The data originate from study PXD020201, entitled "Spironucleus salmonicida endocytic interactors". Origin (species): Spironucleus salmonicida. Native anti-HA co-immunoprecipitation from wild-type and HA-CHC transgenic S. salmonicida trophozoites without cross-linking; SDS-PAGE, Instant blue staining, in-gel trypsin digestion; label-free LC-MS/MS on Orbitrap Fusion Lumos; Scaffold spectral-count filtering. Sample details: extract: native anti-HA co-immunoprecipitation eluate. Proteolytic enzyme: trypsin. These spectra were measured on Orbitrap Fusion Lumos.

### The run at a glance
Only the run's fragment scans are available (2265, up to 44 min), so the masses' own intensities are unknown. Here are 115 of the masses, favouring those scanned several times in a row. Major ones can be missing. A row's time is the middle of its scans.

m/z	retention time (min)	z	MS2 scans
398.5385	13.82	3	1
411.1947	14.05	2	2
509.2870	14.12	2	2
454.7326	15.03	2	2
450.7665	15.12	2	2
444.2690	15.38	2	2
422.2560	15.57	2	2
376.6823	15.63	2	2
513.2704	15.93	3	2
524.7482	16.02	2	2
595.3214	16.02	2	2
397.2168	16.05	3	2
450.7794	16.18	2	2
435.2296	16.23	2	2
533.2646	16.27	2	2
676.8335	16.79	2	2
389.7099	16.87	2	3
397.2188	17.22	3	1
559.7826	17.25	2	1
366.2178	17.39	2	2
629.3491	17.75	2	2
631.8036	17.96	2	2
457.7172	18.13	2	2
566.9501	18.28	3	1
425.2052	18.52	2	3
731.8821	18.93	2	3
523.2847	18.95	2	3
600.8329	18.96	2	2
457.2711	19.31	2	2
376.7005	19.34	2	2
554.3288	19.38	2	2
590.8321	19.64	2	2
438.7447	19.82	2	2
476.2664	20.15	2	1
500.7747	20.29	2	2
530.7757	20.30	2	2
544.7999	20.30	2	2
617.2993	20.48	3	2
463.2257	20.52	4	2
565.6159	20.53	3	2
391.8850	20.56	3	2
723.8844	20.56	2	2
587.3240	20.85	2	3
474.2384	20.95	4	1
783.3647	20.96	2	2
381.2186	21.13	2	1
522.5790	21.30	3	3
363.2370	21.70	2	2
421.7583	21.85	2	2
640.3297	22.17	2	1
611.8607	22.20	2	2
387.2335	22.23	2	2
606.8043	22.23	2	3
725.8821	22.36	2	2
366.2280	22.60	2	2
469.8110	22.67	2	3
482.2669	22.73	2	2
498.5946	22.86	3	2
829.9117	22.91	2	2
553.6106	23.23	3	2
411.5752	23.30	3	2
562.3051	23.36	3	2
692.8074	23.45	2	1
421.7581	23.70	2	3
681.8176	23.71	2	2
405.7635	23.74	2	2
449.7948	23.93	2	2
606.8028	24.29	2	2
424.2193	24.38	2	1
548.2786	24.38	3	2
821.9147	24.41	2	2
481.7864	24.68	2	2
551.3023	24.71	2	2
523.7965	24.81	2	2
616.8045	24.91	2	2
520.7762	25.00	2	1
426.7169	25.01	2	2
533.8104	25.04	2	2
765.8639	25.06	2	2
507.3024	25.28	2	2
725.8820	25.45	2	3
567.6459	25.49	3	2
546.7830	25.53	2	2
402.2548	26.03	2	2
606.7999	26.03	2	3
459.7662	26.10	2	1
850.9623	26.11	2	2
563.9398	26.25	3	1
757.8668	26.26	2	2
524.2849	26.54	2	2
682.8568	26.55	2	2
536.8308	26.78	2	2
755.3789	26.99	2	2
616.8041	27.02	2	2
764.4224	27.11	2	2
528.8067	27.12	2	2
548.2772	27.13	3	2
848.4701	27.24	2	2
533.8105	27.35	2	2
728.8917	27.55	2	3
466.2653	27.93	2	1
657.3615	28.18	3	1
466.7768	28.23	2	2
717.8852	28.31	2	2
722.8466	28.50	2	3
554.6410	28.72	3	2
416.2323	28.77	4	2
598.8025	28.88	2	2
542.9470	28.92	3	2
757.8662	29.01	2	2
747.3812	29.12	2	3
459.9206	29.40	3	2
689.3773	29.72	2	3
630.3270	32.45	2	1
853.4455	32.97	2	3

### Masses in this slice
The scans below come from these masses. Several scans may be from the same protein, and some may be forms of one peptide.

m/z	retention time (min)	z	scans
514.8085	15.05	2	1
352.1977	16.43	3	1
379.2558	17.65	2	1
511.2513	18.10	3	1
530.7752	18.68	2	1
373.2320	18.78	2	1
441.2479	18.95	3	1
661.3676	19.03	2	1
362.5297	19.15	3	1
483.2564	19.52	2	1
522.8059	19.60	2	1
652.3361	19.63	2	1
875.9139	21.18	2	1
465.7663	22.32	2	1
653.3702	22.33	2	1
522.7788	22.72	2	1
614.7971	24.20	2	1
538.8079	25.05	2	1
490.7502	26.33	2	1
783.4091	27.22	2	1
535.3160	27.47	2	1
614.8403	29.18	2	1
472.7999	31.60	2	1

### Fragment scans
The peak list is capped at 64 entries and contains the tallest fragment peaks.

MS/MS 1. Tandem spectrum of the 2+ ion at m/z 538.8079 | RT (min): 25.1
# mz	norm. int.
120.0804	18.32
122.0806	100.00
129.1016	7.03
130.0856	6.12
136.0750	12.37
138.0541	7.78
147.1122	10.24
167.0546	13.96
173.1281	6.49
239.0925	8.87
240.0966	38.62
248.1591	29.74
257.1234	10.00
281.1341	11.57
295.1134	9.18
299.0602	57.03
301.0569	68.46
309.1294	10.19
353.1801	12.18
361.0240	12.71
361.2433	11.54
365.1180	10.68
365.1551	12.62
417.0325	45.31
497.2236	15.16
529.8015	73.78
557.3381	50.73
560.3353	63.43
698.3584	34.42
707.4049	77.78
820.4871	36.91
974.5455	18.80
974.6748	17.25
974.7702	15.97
Peptide call: QQLFAQITK, probability 99%
From: Uncharacterized protein (SS50377_14723, V6LKQ9)
Interpreted peaks: 120.0804 (F immonium), 129.1016 (y1-H2O), 130.0856 (y1-NH3), 147.1122 (y1), 240.0966 (b2-NH3), 248.1591 (y2), 257.1234 (b2), 353.1801 (b3-NH3), 361.2433 (y3), 529.8015 (prec-H2O++), 560.3353 (y5), 698.3584 (b6-H2O), 707.4049 (y6), 820.4871 (y7)

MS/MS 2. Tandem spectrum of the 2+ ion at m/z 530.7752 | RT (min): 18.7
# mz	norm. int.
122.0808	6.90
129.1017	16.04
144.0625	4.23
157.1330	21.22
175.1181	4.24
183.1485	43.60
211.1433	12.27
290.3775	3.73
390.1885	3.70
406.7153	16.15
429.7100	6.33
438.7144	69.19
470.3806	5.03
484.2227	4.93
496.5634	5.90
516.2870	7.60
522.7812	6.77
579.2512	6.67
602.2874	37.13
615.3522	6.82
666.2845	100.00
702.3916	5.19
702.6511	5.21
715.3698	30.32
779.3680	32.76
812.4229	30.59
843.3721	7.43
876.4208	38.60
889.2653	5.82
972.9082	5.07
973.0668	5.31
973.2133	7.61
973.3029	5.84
Peptide call: AIPLSEM[Oxidation]QR, probability 99%
From: Uncharacterized protein (SS50377_12226, V6LTB9)
Interpreted peaks: 157.1330 (a2), 175.1181 (y1), 183.1485 (internal IP-CO), 211.1433 (internal IP), 390.1885 (y6++), 406.7153 (y7-CH4SO++), 429.7100 (y7-H2O++), 438.7144 (y7++), 579.2512 (y4), 602.2874 (y5-CH4SO), 666.2845 (y5), 715.3698 (y6-CH4SO), 779.3680 (y6), 812.4229 (y7-CH4SO), 876.4208 (y7)

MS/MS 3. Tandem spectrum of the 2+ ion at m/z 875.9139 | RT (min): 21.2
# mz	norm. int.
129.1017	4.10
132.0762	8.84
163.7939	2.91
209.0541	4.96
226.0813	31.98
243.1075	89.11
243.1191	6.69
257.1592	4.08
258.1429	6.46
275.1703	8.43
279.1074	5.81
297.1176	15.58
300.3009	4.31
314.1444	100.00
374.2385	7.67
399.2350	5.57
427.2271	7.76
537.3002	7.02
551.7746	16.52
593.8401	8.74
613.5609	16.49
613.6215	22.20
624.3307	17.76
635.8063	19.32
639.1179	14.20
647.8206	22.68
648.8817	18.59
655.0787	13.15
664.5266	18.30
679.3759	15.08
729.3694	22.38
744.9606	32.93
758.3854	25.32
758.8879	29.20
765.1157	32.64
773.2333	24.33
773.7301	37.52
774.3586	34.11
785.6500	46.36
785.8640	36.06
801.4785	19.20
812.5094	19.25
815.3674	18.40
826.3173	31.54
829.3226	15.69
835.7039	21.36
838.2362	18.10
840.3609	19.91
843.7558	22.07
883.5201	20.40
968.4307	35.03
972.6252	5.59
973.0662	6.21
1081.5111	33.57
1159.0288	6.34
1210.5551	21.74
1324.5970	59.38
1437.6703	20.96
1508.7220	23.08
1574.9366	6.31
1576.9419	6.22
Peptide call: NQAINEIDNDSYVQK, probability 99%
From: SNF2 family chromodomain helicase-DNA-binding protein (SS50377_12970, V6M1F1)
Interpreted peaks: 129.1017 (y1-H2O), 226.0813 (b2-NH3), 243.1075 (b2), 257.1592 (y2-H2O), 258.1429 (y2-NH3), 275.1703 (y2), 297.1176 (b3-NH3), 314.1444 (b3), 374.2385 (y3), 399.2350 (a4), 427.2271 (b4), 537.3002 (y4), 624.3307 (y5), 968.4307 (y8), 1081.5111 (y9), 1210.5551 (y10), 1324.5970 (y11), 1437.6703 (y12), 1508.7220 (y13)

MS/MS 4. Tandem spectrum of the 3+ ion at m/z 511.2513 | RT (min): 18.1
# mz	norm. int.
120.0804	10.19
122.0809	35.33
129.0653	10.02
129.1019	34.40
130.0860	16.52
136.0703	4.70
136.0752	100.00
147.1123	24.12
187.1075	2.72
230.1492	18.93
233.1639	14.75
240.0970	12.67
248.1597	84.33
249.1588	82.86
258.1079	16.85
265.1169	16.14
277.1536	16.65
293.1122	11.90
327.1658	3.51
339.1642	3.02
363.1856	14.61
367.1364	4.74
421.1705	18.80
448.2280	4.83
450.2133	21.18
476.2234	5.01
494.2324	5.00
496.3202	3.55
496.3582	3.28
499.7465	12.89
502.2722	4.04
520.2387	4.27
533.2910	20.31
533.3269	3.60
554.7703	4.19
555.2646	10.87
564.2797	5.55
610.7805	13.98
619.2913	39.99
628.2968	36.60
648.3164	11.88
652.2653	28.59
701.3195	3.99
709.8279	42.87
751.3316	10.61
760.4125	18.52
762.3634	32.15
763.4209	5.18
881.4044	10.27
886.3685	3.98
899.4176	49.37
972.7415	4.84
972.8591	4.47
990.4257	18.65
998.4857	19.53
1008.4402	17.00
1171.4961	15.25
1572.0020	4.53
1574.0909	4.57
Peptide call: LYEQVHNDGLDTK, probability 99%
From: SNF2 family chromodomain helicase-DNA-binding protein (SS50377_12970, V6M1F1)
Interpreted peaks: 129.1019 (y1-H2O), 130.0860 (y1-NH3), 136.0752 (Y immonium), 147.1123 (y1), 230.1492 (y2-H2O), 240.0970 (internal EQ-H2O), 248.1597 (y2), 249.1588 (a2), 258.1079 (internal EQ), 265.1169 (internal YE-CO), 277.1536 (b2), 293.1122 (internal YE), 363.1856 (y3), 367.1364 (internal HND), 421.1705 (internal YEQ), 450.2133 (y8++), 494.2324 (internal EQVH), 499.7465 (y9++), 520.2387 (internal YEQV), 533.2910 (y5), 554.7703 (y10-H2O++), 555.2646 (y10-NH3++), 619.2913 (y11-H2O++), 628.2968 (y11++), 648.3164 (y6), 701.3195 (y12-NH3++), 709.8279 (y12++), 762.3634 (y7), 881.4044 (y8-H2O), 899.4176 (y8), 998.4857 (y9)

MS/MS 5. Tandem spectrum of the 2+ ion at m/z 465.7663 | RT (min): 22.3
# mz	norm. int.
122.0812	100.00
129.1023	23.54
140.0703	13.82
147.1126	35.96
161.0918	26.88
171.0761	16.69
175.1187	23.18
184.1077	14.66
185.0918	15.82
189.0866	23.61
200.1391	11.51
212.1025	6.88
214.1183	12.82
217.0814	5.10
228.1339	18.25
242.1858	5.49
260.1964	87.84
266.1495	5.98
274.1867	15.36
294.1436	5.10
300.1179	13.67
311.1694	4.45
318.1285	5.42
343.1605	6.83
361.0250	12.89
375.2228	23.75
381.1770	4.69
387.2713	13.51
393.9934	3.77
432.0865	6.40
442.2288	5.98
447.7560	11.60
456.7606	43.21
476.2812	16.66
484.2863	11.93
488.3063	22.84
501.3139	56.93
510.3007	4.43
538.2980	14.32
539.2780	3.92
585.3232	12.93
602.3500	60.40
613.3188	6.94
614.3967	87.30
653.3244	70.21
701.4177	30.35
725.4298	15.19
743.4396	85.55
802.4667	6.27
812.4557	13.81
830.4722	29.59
Peptide call: QTVNLDLK, probability 99%
From: Uncharacterized protein (SS50377_15221, V6LJV2)
Interpreted peaks: 129.1023 (y1-H2O), 147.1126 (y1), 212.1025 (b2-H2O), 242.1858 (y2-H2O), 260.1964 (y2), 311.1694 (b3-H2O), 343.1605 (internal NLD), 375.2228 (y3), 442.2288 (internal VNLD), 456.7606 (prec-H2O++), 488.3063 (y4), 538.2980 (b5-H2O), 539.2780 (b5-NH3), 585.3232 (y5-NH3), 602.3500 (y5), 653.3244 (b6-H2O), 701.4177 (y6), 802.4667 (y7)

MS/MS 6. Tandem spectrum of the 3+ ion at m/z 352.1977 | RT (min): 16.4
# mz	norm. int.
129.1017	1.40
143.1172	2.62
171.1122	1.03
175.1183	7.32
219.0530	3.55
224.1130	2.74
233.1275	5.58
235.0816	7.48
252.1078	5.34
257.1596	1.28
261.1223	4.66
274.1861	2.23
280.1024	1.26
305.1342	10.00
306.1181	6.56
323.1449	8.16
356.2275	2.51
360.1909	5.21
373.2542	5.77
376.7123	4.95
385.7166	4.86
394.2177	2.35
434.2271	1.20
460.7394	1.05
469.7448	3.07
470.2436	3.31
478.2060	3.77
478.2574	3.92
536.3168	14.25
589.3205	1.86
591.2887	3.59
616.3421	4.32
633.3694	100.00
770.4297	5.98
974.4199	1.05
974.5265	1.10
Peptide call: VANHPYVVR, probability 99%
From: SNF2 family chromodomain helicase-DNA-binding protein (SS50377_12970, V6M1F1)
Interpreted peaks: 143.1172 (a2), 171.1122 (b2), 175.1183 (y1), 224.1130 (internal NH-CO), 233.1275 (internal PY-CO), 252.1078 (internal NH), 257.1596 (a3), 261.1223 (internal PY), 274.1861 (y2), 323.1449 (internal ANH), 356.2275 (y3-NH3), 360.1909 (internal PYV), 373.2542 (y3), 385.7166 (y6++), 434.2271 (y7-NH3++), 469.7448 (y8-NH3++), 470.2436 (y8-NH3++ iso1), 478.2574 (y8++), 536.3168 (y4), 616.3421 (y5-NH3), 633.3694 (y5), 770.4297 (y6)

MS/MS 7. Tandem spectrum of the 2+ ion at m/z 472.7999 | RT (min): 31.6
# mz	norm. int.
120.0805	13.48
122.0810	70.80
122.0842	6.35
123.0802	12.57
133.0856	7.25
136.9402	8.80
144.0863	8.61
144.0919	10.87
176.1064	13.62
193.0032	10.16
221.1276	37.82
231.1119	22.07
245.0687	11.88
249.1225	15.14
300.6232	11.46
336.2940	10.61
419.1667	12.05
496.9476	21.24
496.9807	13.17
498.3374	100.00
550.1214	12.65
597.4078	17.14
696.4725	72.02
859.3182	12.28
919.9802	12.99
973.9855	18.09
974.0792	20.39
Peptide call: FTVVPILR, probability 90%
From: uracil phosphoribosyltransferase (SS50377_11036, V6LVY1)
Interpreted peaks: 120.0805 (F immonium), 221.1276 (a2), 231.1119 (b2-H2O), 249.1225 (b2), 498.3374 (y4), 597.4078 (y5), 696.4725 (y6)

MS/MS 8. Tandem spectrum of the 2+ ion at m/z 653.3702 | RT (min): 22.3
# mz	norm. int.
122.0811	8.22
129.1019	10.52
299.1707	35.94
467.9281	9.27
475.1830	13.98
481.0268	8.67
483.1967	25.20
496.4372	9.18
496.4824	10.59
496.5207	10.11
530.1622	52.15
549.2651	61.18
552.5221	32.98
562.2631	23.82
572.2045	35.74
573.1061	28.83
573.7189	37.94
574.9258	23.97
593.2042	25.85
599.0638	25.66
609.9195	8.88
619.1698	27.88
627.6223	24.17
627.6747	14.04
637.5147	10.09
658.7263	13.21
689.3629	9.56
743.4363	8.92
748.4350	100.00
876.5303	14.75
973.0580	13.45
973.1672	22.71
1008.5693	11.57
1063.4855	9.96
Peptide call: IGQMKPVTIYR, probability 90%
From: SNF2 family chromodomain helicase-DNA-binding protein (SS50377_12970, V6M1F1)
Interpreted peaks: 299.1707 (b3), 748.4350 (y6), 876.5303 (y7)

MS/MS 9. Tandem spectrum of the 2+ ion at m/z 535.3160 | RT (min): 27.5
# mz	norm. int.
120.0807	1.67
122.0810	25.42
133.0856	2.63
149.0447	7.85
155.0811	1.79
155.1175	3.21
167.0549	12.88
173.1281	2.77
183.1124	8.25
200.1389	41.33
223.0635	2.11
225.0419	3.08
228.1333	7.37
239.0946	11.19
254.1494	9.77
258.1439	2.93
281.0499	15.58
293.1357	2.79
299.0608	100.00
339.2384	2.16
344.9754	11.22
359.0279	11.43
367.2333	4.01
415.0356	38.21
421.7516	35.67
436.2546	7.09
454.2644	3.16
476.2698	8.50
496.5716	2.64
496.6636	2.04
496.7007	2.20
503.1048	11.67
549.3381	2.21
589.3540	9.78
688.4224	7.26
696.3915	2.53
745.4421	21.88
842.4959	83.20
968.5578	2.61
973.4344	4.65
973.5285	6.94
Peptide call: NLPGVLSIEK, probability 99%
From: Uncharacterized protein (SS50377_12226, V6LTB9)
Interpreted peaks: 155.0811 (internal PG), 200.1389 (a2), 228.1333 (b2), 254.1494 (internal PGV), 258.1439 (y2-H2O), 367.2333 (internal LPGV), 421.7516 (y8++), 454.2644 (internal PGVLS), 476.2698 (y4), 589.3540 (y5), 688.4224 (y6), 745.4421 (y7), 842.4959 (y8)

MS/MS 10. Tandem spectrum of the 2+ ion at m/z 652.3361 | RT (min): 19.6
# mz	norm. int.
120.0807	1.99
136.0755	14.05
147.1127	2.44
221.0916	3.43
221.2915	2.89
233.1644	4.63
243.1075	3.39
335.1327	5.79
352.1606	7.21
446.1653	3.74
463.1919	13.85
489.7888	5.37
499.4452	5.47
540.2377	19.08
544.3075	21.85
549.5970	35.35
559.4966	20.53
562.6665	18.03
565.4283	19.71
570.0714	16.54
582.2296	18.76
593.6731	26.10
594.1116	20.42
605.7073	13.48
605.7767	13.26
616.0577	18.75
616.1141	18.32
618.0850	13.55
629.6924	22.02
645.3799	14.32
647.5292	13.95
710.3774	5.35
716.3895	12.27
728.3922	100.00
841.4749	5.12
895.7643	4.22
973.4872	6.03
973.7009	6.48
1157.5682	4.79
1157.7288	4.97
Peptide call: YGNQIPSPSNVK, probability 99%
From: SNF2 family chromodomain helicase-DNA-binding protein (SS50377_12970, V6M1F1)
Interpreted peaks: 136.0755 (Y immonium), 147.1127 (y1), 221.0916 (b2), 335.1327 (b3), 446.1653 (b4-NH3), 463.1919 (b4), 544.3075 (y5), 710.3774 (y7-H2O), 728.3922 (y7), 841.4749 (y8)

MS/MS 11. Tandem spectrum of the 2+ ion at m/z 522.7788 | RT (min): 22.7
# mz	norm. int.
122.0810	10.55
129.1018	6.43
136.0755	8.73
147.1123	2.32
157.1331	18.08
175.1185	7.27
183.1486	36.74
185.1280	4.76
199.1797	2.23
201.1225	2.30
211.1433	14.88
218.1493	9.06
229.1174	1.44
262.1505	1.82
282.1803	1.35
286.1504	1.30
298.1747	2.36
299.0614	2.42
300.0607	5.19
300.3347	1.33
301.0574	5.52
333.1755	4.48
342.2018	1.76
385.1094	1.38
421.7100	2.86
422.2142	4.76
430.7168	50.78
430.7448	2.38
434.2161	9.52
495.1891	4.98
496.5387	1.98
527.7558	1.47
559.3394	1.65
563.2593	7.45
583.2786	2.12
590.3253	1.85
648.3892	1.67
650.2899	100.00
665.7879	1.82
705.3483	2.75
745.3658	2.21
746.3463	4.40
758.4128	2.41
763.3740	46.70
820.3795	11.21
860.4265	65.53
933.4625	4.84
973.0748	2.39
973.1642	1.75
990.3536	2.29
Compared with scan 2, the neutral mass is about 15.99 Da lighter. Recurring here: scan 2's y1. Shifted by that mass, divided by the ion's charge: that scan's y4 to 563.2593, y5 to 650.2899, y6 to 763.3740, y7 to 860.4265, y7++ to 430.7168.
Peptide call: AIPLSEMQR, probability 99%
From: Uncharacterized protein (SS50377_12226, V6LTB9)
Interpreted peaks: 157.1331 (a2), 175.1185 (y1), 183.1486 (internal IP-CO), 185.1280 (b2), 201.1225 (internal LS), 211.1433 (internal IP), 282.1803 (b3), 286.1504 (y2-NH3), 298.1747 (internal PLS), 421.7100 (y7-H2O++), 430.7168 (y7++), 434.2161 (y3), 563.2593 (y4), 650.2899 (y5), 745.3658 (y6-H2O), 746.3463 (y6-NH3), 763.3740 (y6), 860.4265 (y7)

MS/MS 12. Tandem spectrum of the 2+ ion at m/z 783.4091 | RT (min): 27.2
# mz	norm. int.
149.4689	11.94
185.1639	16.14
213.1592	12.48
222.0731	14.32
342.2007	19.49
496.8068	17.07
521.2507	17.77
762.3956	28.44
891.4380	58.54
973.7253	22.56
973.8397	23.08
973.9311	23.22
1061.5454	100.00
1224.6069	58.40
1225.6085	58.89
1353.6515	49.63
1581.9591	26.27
Peptide call: VLEYGIEQLDSATK, probability 90%
From: SNF2 family chromodomain helicase-DNA-binding protein (SS50377_12970, V6M1F1)
Interpreted peaks: 185.1639 (a2), 213.1592 (b2), 342.2007 (b3), 521.2507 (y5), 762.3956 (y7), 891.4380 (y8), 1061.5454 (y10), 1224.6069 (y11), 1225.6085 (y11 iso1), 1353.6515 (y12)

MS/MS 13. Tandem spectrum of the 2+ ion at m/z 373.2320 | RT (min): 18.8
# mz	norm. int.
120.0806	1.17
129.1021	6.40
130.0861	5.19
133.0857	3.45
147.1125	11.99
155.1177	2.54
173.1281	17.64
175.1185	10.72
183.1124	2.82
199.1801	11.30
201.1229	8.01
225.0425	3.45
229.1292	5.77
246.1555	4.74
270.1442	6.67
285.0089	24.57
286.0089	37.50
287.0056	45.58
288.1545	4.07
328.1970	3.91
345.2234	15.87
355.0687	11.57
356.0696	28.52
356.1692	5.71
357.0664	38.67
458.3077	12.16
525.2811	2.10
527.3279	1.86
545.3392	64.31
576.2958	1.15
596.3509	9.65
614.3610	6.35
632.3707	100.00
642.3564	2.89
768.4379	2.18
Peptide call: ISSLVAR, probability 99%
From: SNF2 family chromodomain helicase-DNA-binding protein (SS50377_12970, V6M1F1)
Interpreted peaks: 173.1281 (a2), 175.1185 (y1), 183.1124 (b2-H2O), 201.1229 (b2), 229.1292 (y2-NH3), 246.1555 (y2), 270.1442 (b3-H2O), 288.1545 (b3), 328.1970 (y3-NH3), 345.2234 (y3), 458.3077 (y4), 527.3279 (y5-H2O), 545.3392 (y5), 614.3610 (y6-H2O), 632.3707 (y6)

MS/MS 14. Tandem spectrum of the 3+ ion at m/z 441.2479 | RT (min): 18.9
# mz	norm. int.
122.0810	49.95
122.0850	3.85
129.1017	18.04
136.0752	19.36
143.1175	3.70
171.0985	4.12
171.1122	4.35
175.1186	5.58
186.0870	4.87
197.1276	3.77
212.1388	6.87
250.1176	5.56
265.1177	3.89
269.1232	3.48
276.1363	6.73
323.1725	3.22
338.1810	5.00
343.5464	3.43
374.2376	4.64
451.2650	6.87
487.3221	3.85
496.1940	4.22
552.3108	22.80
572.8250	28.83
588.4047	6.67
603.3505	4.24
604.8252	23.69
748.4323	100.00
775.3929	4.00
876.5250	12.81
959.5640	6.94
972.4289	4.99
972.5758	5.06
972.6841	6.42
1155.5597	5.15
Peptide call: IGQM[Oxidation]KPVTIYR, probability 99%
From: SNF2 family chromodomain helicase-DNA-binding protein (SS50377_12970, V6M1F1)
Interpreted peaks: 136.0752 (Y immonium), 143.1175 (a2), 171.1122 (b2), 175.1186 (y1), 186.0870 (internal GQ), 197.1276 (internal PV), 276.1363 (internal M[Oxidation]K), 338.1810 (y2), 451.2650 (y3), 552.3108 (y4), 572.8250 (y10-CH4SO++), 604.8252 (y10++), 748.4323 (y6), 876.5250 (y7), 959.5640 (y8-CH4SO)

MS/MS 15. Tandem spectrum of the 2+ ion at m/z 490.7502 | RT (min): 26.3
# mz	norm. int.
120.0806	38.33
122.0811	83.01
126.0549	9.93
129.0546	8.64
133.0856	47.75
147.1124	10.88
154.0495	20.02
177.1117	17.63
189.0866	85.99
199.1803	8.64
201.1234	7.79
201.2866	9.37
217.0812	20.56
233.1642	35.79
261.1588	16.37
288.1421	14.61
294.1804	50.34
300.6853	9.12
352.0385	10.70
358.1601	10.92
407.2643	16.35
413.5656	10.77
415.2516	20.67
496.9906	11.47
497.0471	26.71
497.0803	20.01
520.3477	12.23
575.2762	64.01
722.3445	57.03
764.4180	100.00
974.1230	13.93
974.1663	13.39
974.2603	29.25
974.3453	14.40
Peptide call: SEEDLLFK, probability 99%
From: SNF2 family chromodomain helicase-DNA-binding protein (SS50377_12970, V6M1F1)
Interpreted peaks: 120.0806 (F immonium), 147.1124 (y1), 189.0866 (a2), 217.0812 (b2), 294.1804 (y2), 358.1601 (internal EDL), 407.2643 (y3), 520.3477 (y4), 764.4180 (y6)

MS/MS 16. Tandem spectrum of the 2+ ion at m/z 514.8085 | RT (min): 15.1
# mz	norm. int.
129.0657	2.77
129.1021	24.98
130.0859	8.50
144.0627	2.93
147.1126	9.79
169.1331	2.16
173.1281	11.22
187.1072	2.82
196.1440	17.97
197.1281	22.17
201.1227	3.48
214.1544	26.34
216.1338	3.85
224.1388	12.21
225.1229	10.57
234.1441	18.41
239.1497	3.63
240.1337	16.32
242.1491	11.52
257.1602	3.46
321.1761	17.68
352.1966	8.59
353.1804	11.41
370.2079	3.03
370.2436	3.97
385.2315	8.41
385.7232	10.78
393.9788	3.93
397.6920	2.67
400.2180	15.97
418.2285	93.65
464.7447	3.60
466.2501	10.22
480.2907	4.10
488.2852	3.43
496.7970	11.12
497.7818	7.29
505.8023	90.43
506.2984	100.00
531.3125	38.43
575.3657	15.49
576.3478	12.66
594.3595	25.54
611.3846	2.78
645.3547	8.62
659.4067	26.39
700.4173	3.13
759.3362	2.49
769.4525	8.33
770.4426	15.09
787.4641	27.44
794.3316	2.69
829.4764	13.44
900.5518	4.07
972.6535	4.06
Peptide call: QLQKLPSSK, probability 99%
From: SNF2 family chromodomain helicase-DNA-binding protein (SS50377_12970, V6M1F1)
Interpreted peaks: 129.1021 (y1-H2O), 130.0859 (y1-NH3), 147.1126 (y1), 214.1544 (a2), 216.1338 (y2-H2O), 224.1388 (b2-H2O), 225.1229 (b2-NH3), 234.1441 (y2), 242.1491 (b2), 257.1602 (internal QK), 321.1761 (y3), 352.1966 (b3-H2O), 353.1804 (b3-NH3), 370.2079 (b3), 370.2436 (internal LQK), 385.2315 (y7-H2O++), 385.7232 (y7-NH3++), 400.2180 (y4-H2O), 418.2285 (y4), 480.2907 (b4-H2O), 505.8023 (prec-H2O++), 506.2984 (prec-NH3++), 531.3125 (y5), 594.3595 (b5-NH3), 611.3846 (b5), 659.4067 (y6), 769.4525 (y7-H2O), 770.4426 (y7-NH3), 787.4641 (y7), 900.5518 (y8)

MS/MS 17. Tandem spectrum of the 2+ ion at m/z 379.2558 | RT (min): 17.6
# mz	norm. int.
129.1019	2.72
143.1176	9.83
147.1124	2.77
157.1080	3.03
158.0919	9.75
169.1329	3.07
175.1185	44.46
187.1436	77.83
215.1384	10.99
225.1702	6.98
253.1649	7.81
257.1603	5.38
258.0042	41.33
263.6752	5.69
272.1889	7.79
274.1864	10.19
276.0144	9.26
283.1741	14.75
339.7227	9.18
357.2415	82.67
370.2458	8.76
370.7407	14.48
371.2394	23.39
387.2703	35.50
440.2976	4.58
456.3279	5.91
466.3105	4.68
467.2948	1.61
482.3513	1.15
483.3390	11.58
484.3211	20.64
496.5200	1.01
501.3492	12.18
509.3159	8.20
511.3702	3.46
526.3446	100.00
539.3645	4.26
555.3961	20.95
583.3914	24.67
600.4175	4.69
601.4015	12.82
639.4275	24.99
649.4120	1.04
Peptide call: none found

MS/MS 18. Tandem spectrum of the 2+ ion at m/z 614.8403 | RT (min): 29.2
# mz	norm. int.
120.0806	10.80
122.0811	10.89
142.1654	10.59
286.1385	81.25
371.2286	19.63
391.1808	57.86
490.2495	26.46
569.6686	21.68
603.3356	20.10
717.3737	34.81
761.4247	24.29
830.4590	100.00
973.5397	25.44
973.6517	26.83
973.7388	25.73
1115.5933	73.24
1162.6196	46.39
Peptide call: IGDIINIVDEK, probability 99%
From: SNF2 family chromodomain helicase-DNA-binding protein (SS50377_12970, V6M1F1)
Interpreted peaks: 286.1385 (b3), 391.1808 (y3), 490.2495 (y4), 603.3356 (y5), 717.3737 (y6), 830.4590 (y7), 1115.5933 (y10)

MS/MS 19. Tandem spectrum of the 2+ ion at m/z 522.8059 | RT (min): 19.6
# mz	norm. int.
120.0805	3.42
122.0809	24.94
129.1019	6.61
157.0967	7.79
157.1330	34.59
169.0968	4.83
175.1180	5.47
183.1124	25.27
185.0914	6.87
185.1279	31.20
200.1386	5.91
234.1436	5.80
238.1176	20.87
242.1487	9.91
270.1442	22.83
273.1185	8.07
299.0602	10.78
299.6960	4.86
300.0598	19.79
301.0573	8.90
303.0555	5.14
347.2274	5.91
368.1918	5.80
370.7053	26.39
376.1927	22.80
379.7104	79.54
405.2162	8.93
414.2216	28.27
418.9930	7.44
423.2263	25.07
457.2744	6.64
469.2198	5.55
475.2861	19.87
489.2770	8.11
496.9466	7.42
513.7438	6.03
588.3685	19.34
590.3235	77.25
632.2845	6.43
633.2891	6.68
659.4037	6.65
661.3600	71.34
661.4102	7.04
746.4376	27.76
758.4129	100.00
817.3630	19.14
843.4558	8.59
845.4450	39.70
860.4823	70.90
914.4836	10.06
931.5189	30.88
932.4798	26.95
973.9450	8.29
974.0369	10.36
Peptide call: IANSAIQISK, probability 99%
From: Uncharacterized protein (SS50377_12226, V6LTB9)
Interpreted peaks: 129.1019 (y1-H2O), 157.1330 (a2), 185.1279 (b2), 234.1436 (y2), 273.1185 (internal ANS), 347.2274 (y3), 368.1918 (b4-H2O), 457.2744 (y4-H2O), 475.2861 (y4), 588.3685 (y5), 659.4037 (y6), 746.4376 (y7), 843.4558 (y8-NH3), 860.4823 (y8), 914.4836 (y9-NH3), 931.5189 (y9)
Looks chimeric with: LSSPATLNSR [z=2] - 175.1180 (y1), 376.1927 (y3), 489.2770 (y4), 590.3235 (y5), 661.3600 (y6), 758.4129 (y7), 845.4450 (y8), 932.4798 (y9)

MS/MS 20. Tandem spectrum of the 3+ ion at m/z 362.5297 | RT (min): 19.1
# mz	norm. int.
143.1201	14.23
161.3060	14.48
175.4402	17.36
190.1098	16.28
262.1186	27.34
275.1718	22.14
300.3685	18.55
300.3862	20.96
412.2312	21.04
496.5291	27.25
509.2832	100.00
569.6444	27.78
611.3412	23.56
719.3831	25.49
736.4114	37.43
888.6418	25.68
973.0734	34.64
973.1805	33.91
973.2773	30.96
Peptide call: TTFNIPHQK, probability 99%
From: SNF2 family chromodomain helicase-DNA-binding protein (SS50377_12970, V6M1F1)
Interpreted peaks: 275.1718 (y2), 412.2312 (y3), 509.2832 (y4), 719.3831 (y6-NH3), 736.4114 (y6)

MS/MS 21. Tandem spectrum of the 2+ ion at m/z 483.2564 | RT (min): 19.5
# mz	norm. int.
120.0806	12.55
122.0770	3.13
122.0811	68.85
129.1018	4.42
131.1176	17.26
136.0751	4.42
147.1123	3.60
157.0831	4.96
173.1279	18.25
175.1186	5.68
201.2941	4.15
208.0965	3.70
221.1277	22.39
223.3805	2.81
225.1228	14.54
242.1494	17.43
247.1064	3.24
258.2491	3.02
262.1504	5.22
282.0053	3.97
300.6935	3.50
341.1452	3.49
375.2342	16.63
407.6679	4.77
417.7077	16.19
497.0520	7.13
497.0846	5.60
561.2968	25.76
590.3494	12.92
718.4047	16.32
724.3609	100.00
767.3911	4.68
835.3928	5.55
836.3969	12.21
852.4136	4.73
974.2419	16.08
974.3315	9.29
Peptide call: LQYGEISR, probability 99%
From: SNF2 family chromodomain helicase-DNA-binding protein (SS50377_12970, V6M1F1)
Interpreted peaks: 136.0751 (Y immonium), 175.1186 (y1), 225.1228 (b2-NH3), 242.1494 (b2), 262.1504 (y2), 375.2342 (y3), 417.7077 (y7-H2O++), 561.2968 (y5), 724.3609 (y6), 835.3928 (y7-NH3), 852.4136 (y7)

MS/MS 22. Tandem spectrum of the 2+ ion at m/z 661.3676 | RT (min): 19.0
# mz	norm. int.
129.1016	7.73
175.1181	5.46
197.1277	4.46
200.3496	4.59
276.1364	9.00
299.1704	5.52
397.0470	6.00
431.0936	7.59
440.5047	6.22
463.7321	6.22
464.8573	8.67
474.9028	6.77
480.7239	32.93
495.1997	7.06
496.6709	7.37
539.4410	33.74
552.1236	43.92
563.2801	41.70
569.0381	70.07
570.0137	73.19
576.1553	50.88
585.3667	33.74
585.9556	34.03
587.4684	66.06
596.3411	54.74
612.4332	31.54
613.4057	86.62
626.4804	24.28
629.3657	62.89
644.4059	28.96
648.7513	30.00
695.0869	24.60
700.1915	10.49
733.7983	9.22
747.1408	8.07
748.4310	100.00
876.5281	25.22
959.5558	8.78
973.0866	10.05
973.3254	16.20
Same neutral mass as scan 14, in a different charge state and at about the same time. The peaks in common include scan 14's y1, y6 and y7.
Peptide call: IGQM[Oxidation]KPVTIYR, probability 90%
From: SNF2 family chromodomain helicase-DNA-binding protein (SS50377_12970, V6M1F1)
Interpreted peaks: 175.1181 (y1), 299.1704 (b3), 629.3657 (prec-CH4SO++), 748.4310 (y6), 876.5281 (y7)

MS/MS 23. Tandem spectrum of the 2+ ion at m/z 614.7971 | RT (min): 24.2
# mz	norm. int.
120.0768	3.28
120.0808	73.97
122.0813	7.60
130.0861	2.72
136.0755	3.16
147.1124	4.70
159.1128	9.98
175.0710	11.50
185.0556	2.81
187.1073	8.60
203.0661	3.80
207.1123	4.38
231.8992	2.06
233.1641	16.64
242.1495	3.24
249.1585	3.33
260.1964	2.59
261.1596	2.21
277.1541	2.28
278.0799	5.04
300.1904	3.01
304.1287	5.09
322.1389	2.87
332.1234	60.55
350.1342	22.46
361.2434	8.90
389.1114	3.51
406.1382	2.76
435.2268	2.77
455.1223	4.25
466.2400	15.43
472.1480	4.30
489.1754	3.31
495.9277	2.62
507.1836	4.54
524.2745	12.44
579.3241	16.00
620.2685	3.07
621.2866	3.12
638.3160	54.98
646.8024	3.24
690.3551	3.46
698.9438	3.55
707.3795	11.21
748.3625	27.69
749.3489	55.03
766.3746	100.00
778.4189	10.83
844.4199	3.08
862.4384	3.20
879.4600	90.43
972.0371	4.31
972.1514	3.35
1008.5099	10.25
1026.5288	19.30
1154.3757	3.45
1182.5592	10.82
Peptide call: none found

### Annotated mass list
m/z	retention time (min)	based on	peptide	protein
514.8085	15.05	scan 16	QLQKLPSSK	SNF2 family chromodomain helicase-DNA-binding protein (V6M1F1)
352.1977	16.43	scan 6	VANHPYVVR	SNF2 family chromodomain helicase-DNA-binding protein (V6M1F1)
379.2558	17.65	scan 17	unlabelled	-
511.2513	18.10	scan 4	LYEQVHNDGLDTK	SNF2 family chromodomain helicase-DNA-binding protein (V6M1F1)
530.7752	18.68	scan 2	AIPLSEM[Oxidation]QR	Uncharacterized protein (V6LTB9)
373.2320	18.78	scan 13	ISSLVAR	SNF2 family chromodomain helicase-DNA-binding protein (V6M1F1)
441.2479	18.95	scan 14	IGQM[Oxidation]KPVTIYR	SNF2 family chromodomain helicase-DNA-binding protein (V6M1F1)
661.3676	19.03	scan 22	IGQM[Oxidation]KPVTIYR	SNF2 family chromodomain helicase-DNA-binding protein (V6M1F1)
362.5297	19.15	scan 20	TTFNIPHQK	SNF2 family chromodomain helicase-DNA-binding protein (V6M1F1)
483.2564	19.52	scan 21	LQYGEISR	SNF2 family chromodomain helicase-DNA-binding protein (V6M1F1)
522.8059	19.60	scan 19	IANSAIQISK	Uncharacterized protein (V6LTB9)
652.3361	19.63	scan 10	YGNQIPSPSNVK	SNF2 family chromodomain helicase-DNA-binding protein (V6M1F1)
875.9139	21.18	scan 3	NQAINEIDNDSYVQK	SNF2 family chromodomain helicase-DNA-binding protein (V6M1F1)
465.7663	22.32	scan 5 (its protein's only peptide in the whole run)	QTVNLDLK	Uncharacterized protein (V6LJV2) (rests on one peptide)
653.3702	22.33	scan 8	IGQMKPVTIYR	SNF2 family chromodomain helicase-DNA-binding protein (V6M1F1)
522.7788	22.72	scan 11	AIPLSEMQR	Uncharacterized protein (V6LTB9)
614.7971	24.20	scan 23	unlabelled	-
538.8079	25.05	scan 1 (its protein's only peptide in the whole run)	QQLFAQITK	Uncharacterized protein (V6LKQ9) (rests on one peptide)
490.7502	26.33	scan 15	SEEDLLFK	SNF2 family chromodomain helicase-DNA-binding protein (V6M1F1)
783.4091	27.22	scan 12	VLEYGIEQLDSATK	SNF2 family chromodomain helicase-DNA-binding protein (V6M1F1)
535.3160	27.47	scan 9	NLPGVLSIEK	Uncharacterized protein (V6LTB9)
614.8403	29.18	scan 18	IGDIINIVDEK	SNF2 family chromodomain helicase-DNA-binding protein (V6M1F1)
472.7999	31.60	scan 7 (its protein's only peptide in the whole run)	FTVVPILR	uracil phosphoribosyltransferase (V6LVY1) (rests on one peptide)

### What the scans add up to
- Scans 2, 9, 11 and 19: 3 peptides of Uncharacterized protein (SS50377_12226, V6LTB9). These scans cover residues 206-215, 392-401 and 853-861 of its 1669 residues.
- Scans 3, 4, 6, 8, 10, 12, 13, 14, 15, 16, 18, 20, 21 and 22: 12 peptides of SNF2 family chromodomain helicase-DNA-binding protein (SS50377_12970, V6M1F1). These scans cover residues 1112-1120, 1249-1259, 1302-1315, 1331-1342, 1543-1564, 1588-1604, 1626-1632, 1674-1681, 1694-1704 and 1712-1726 of its 1811 residues.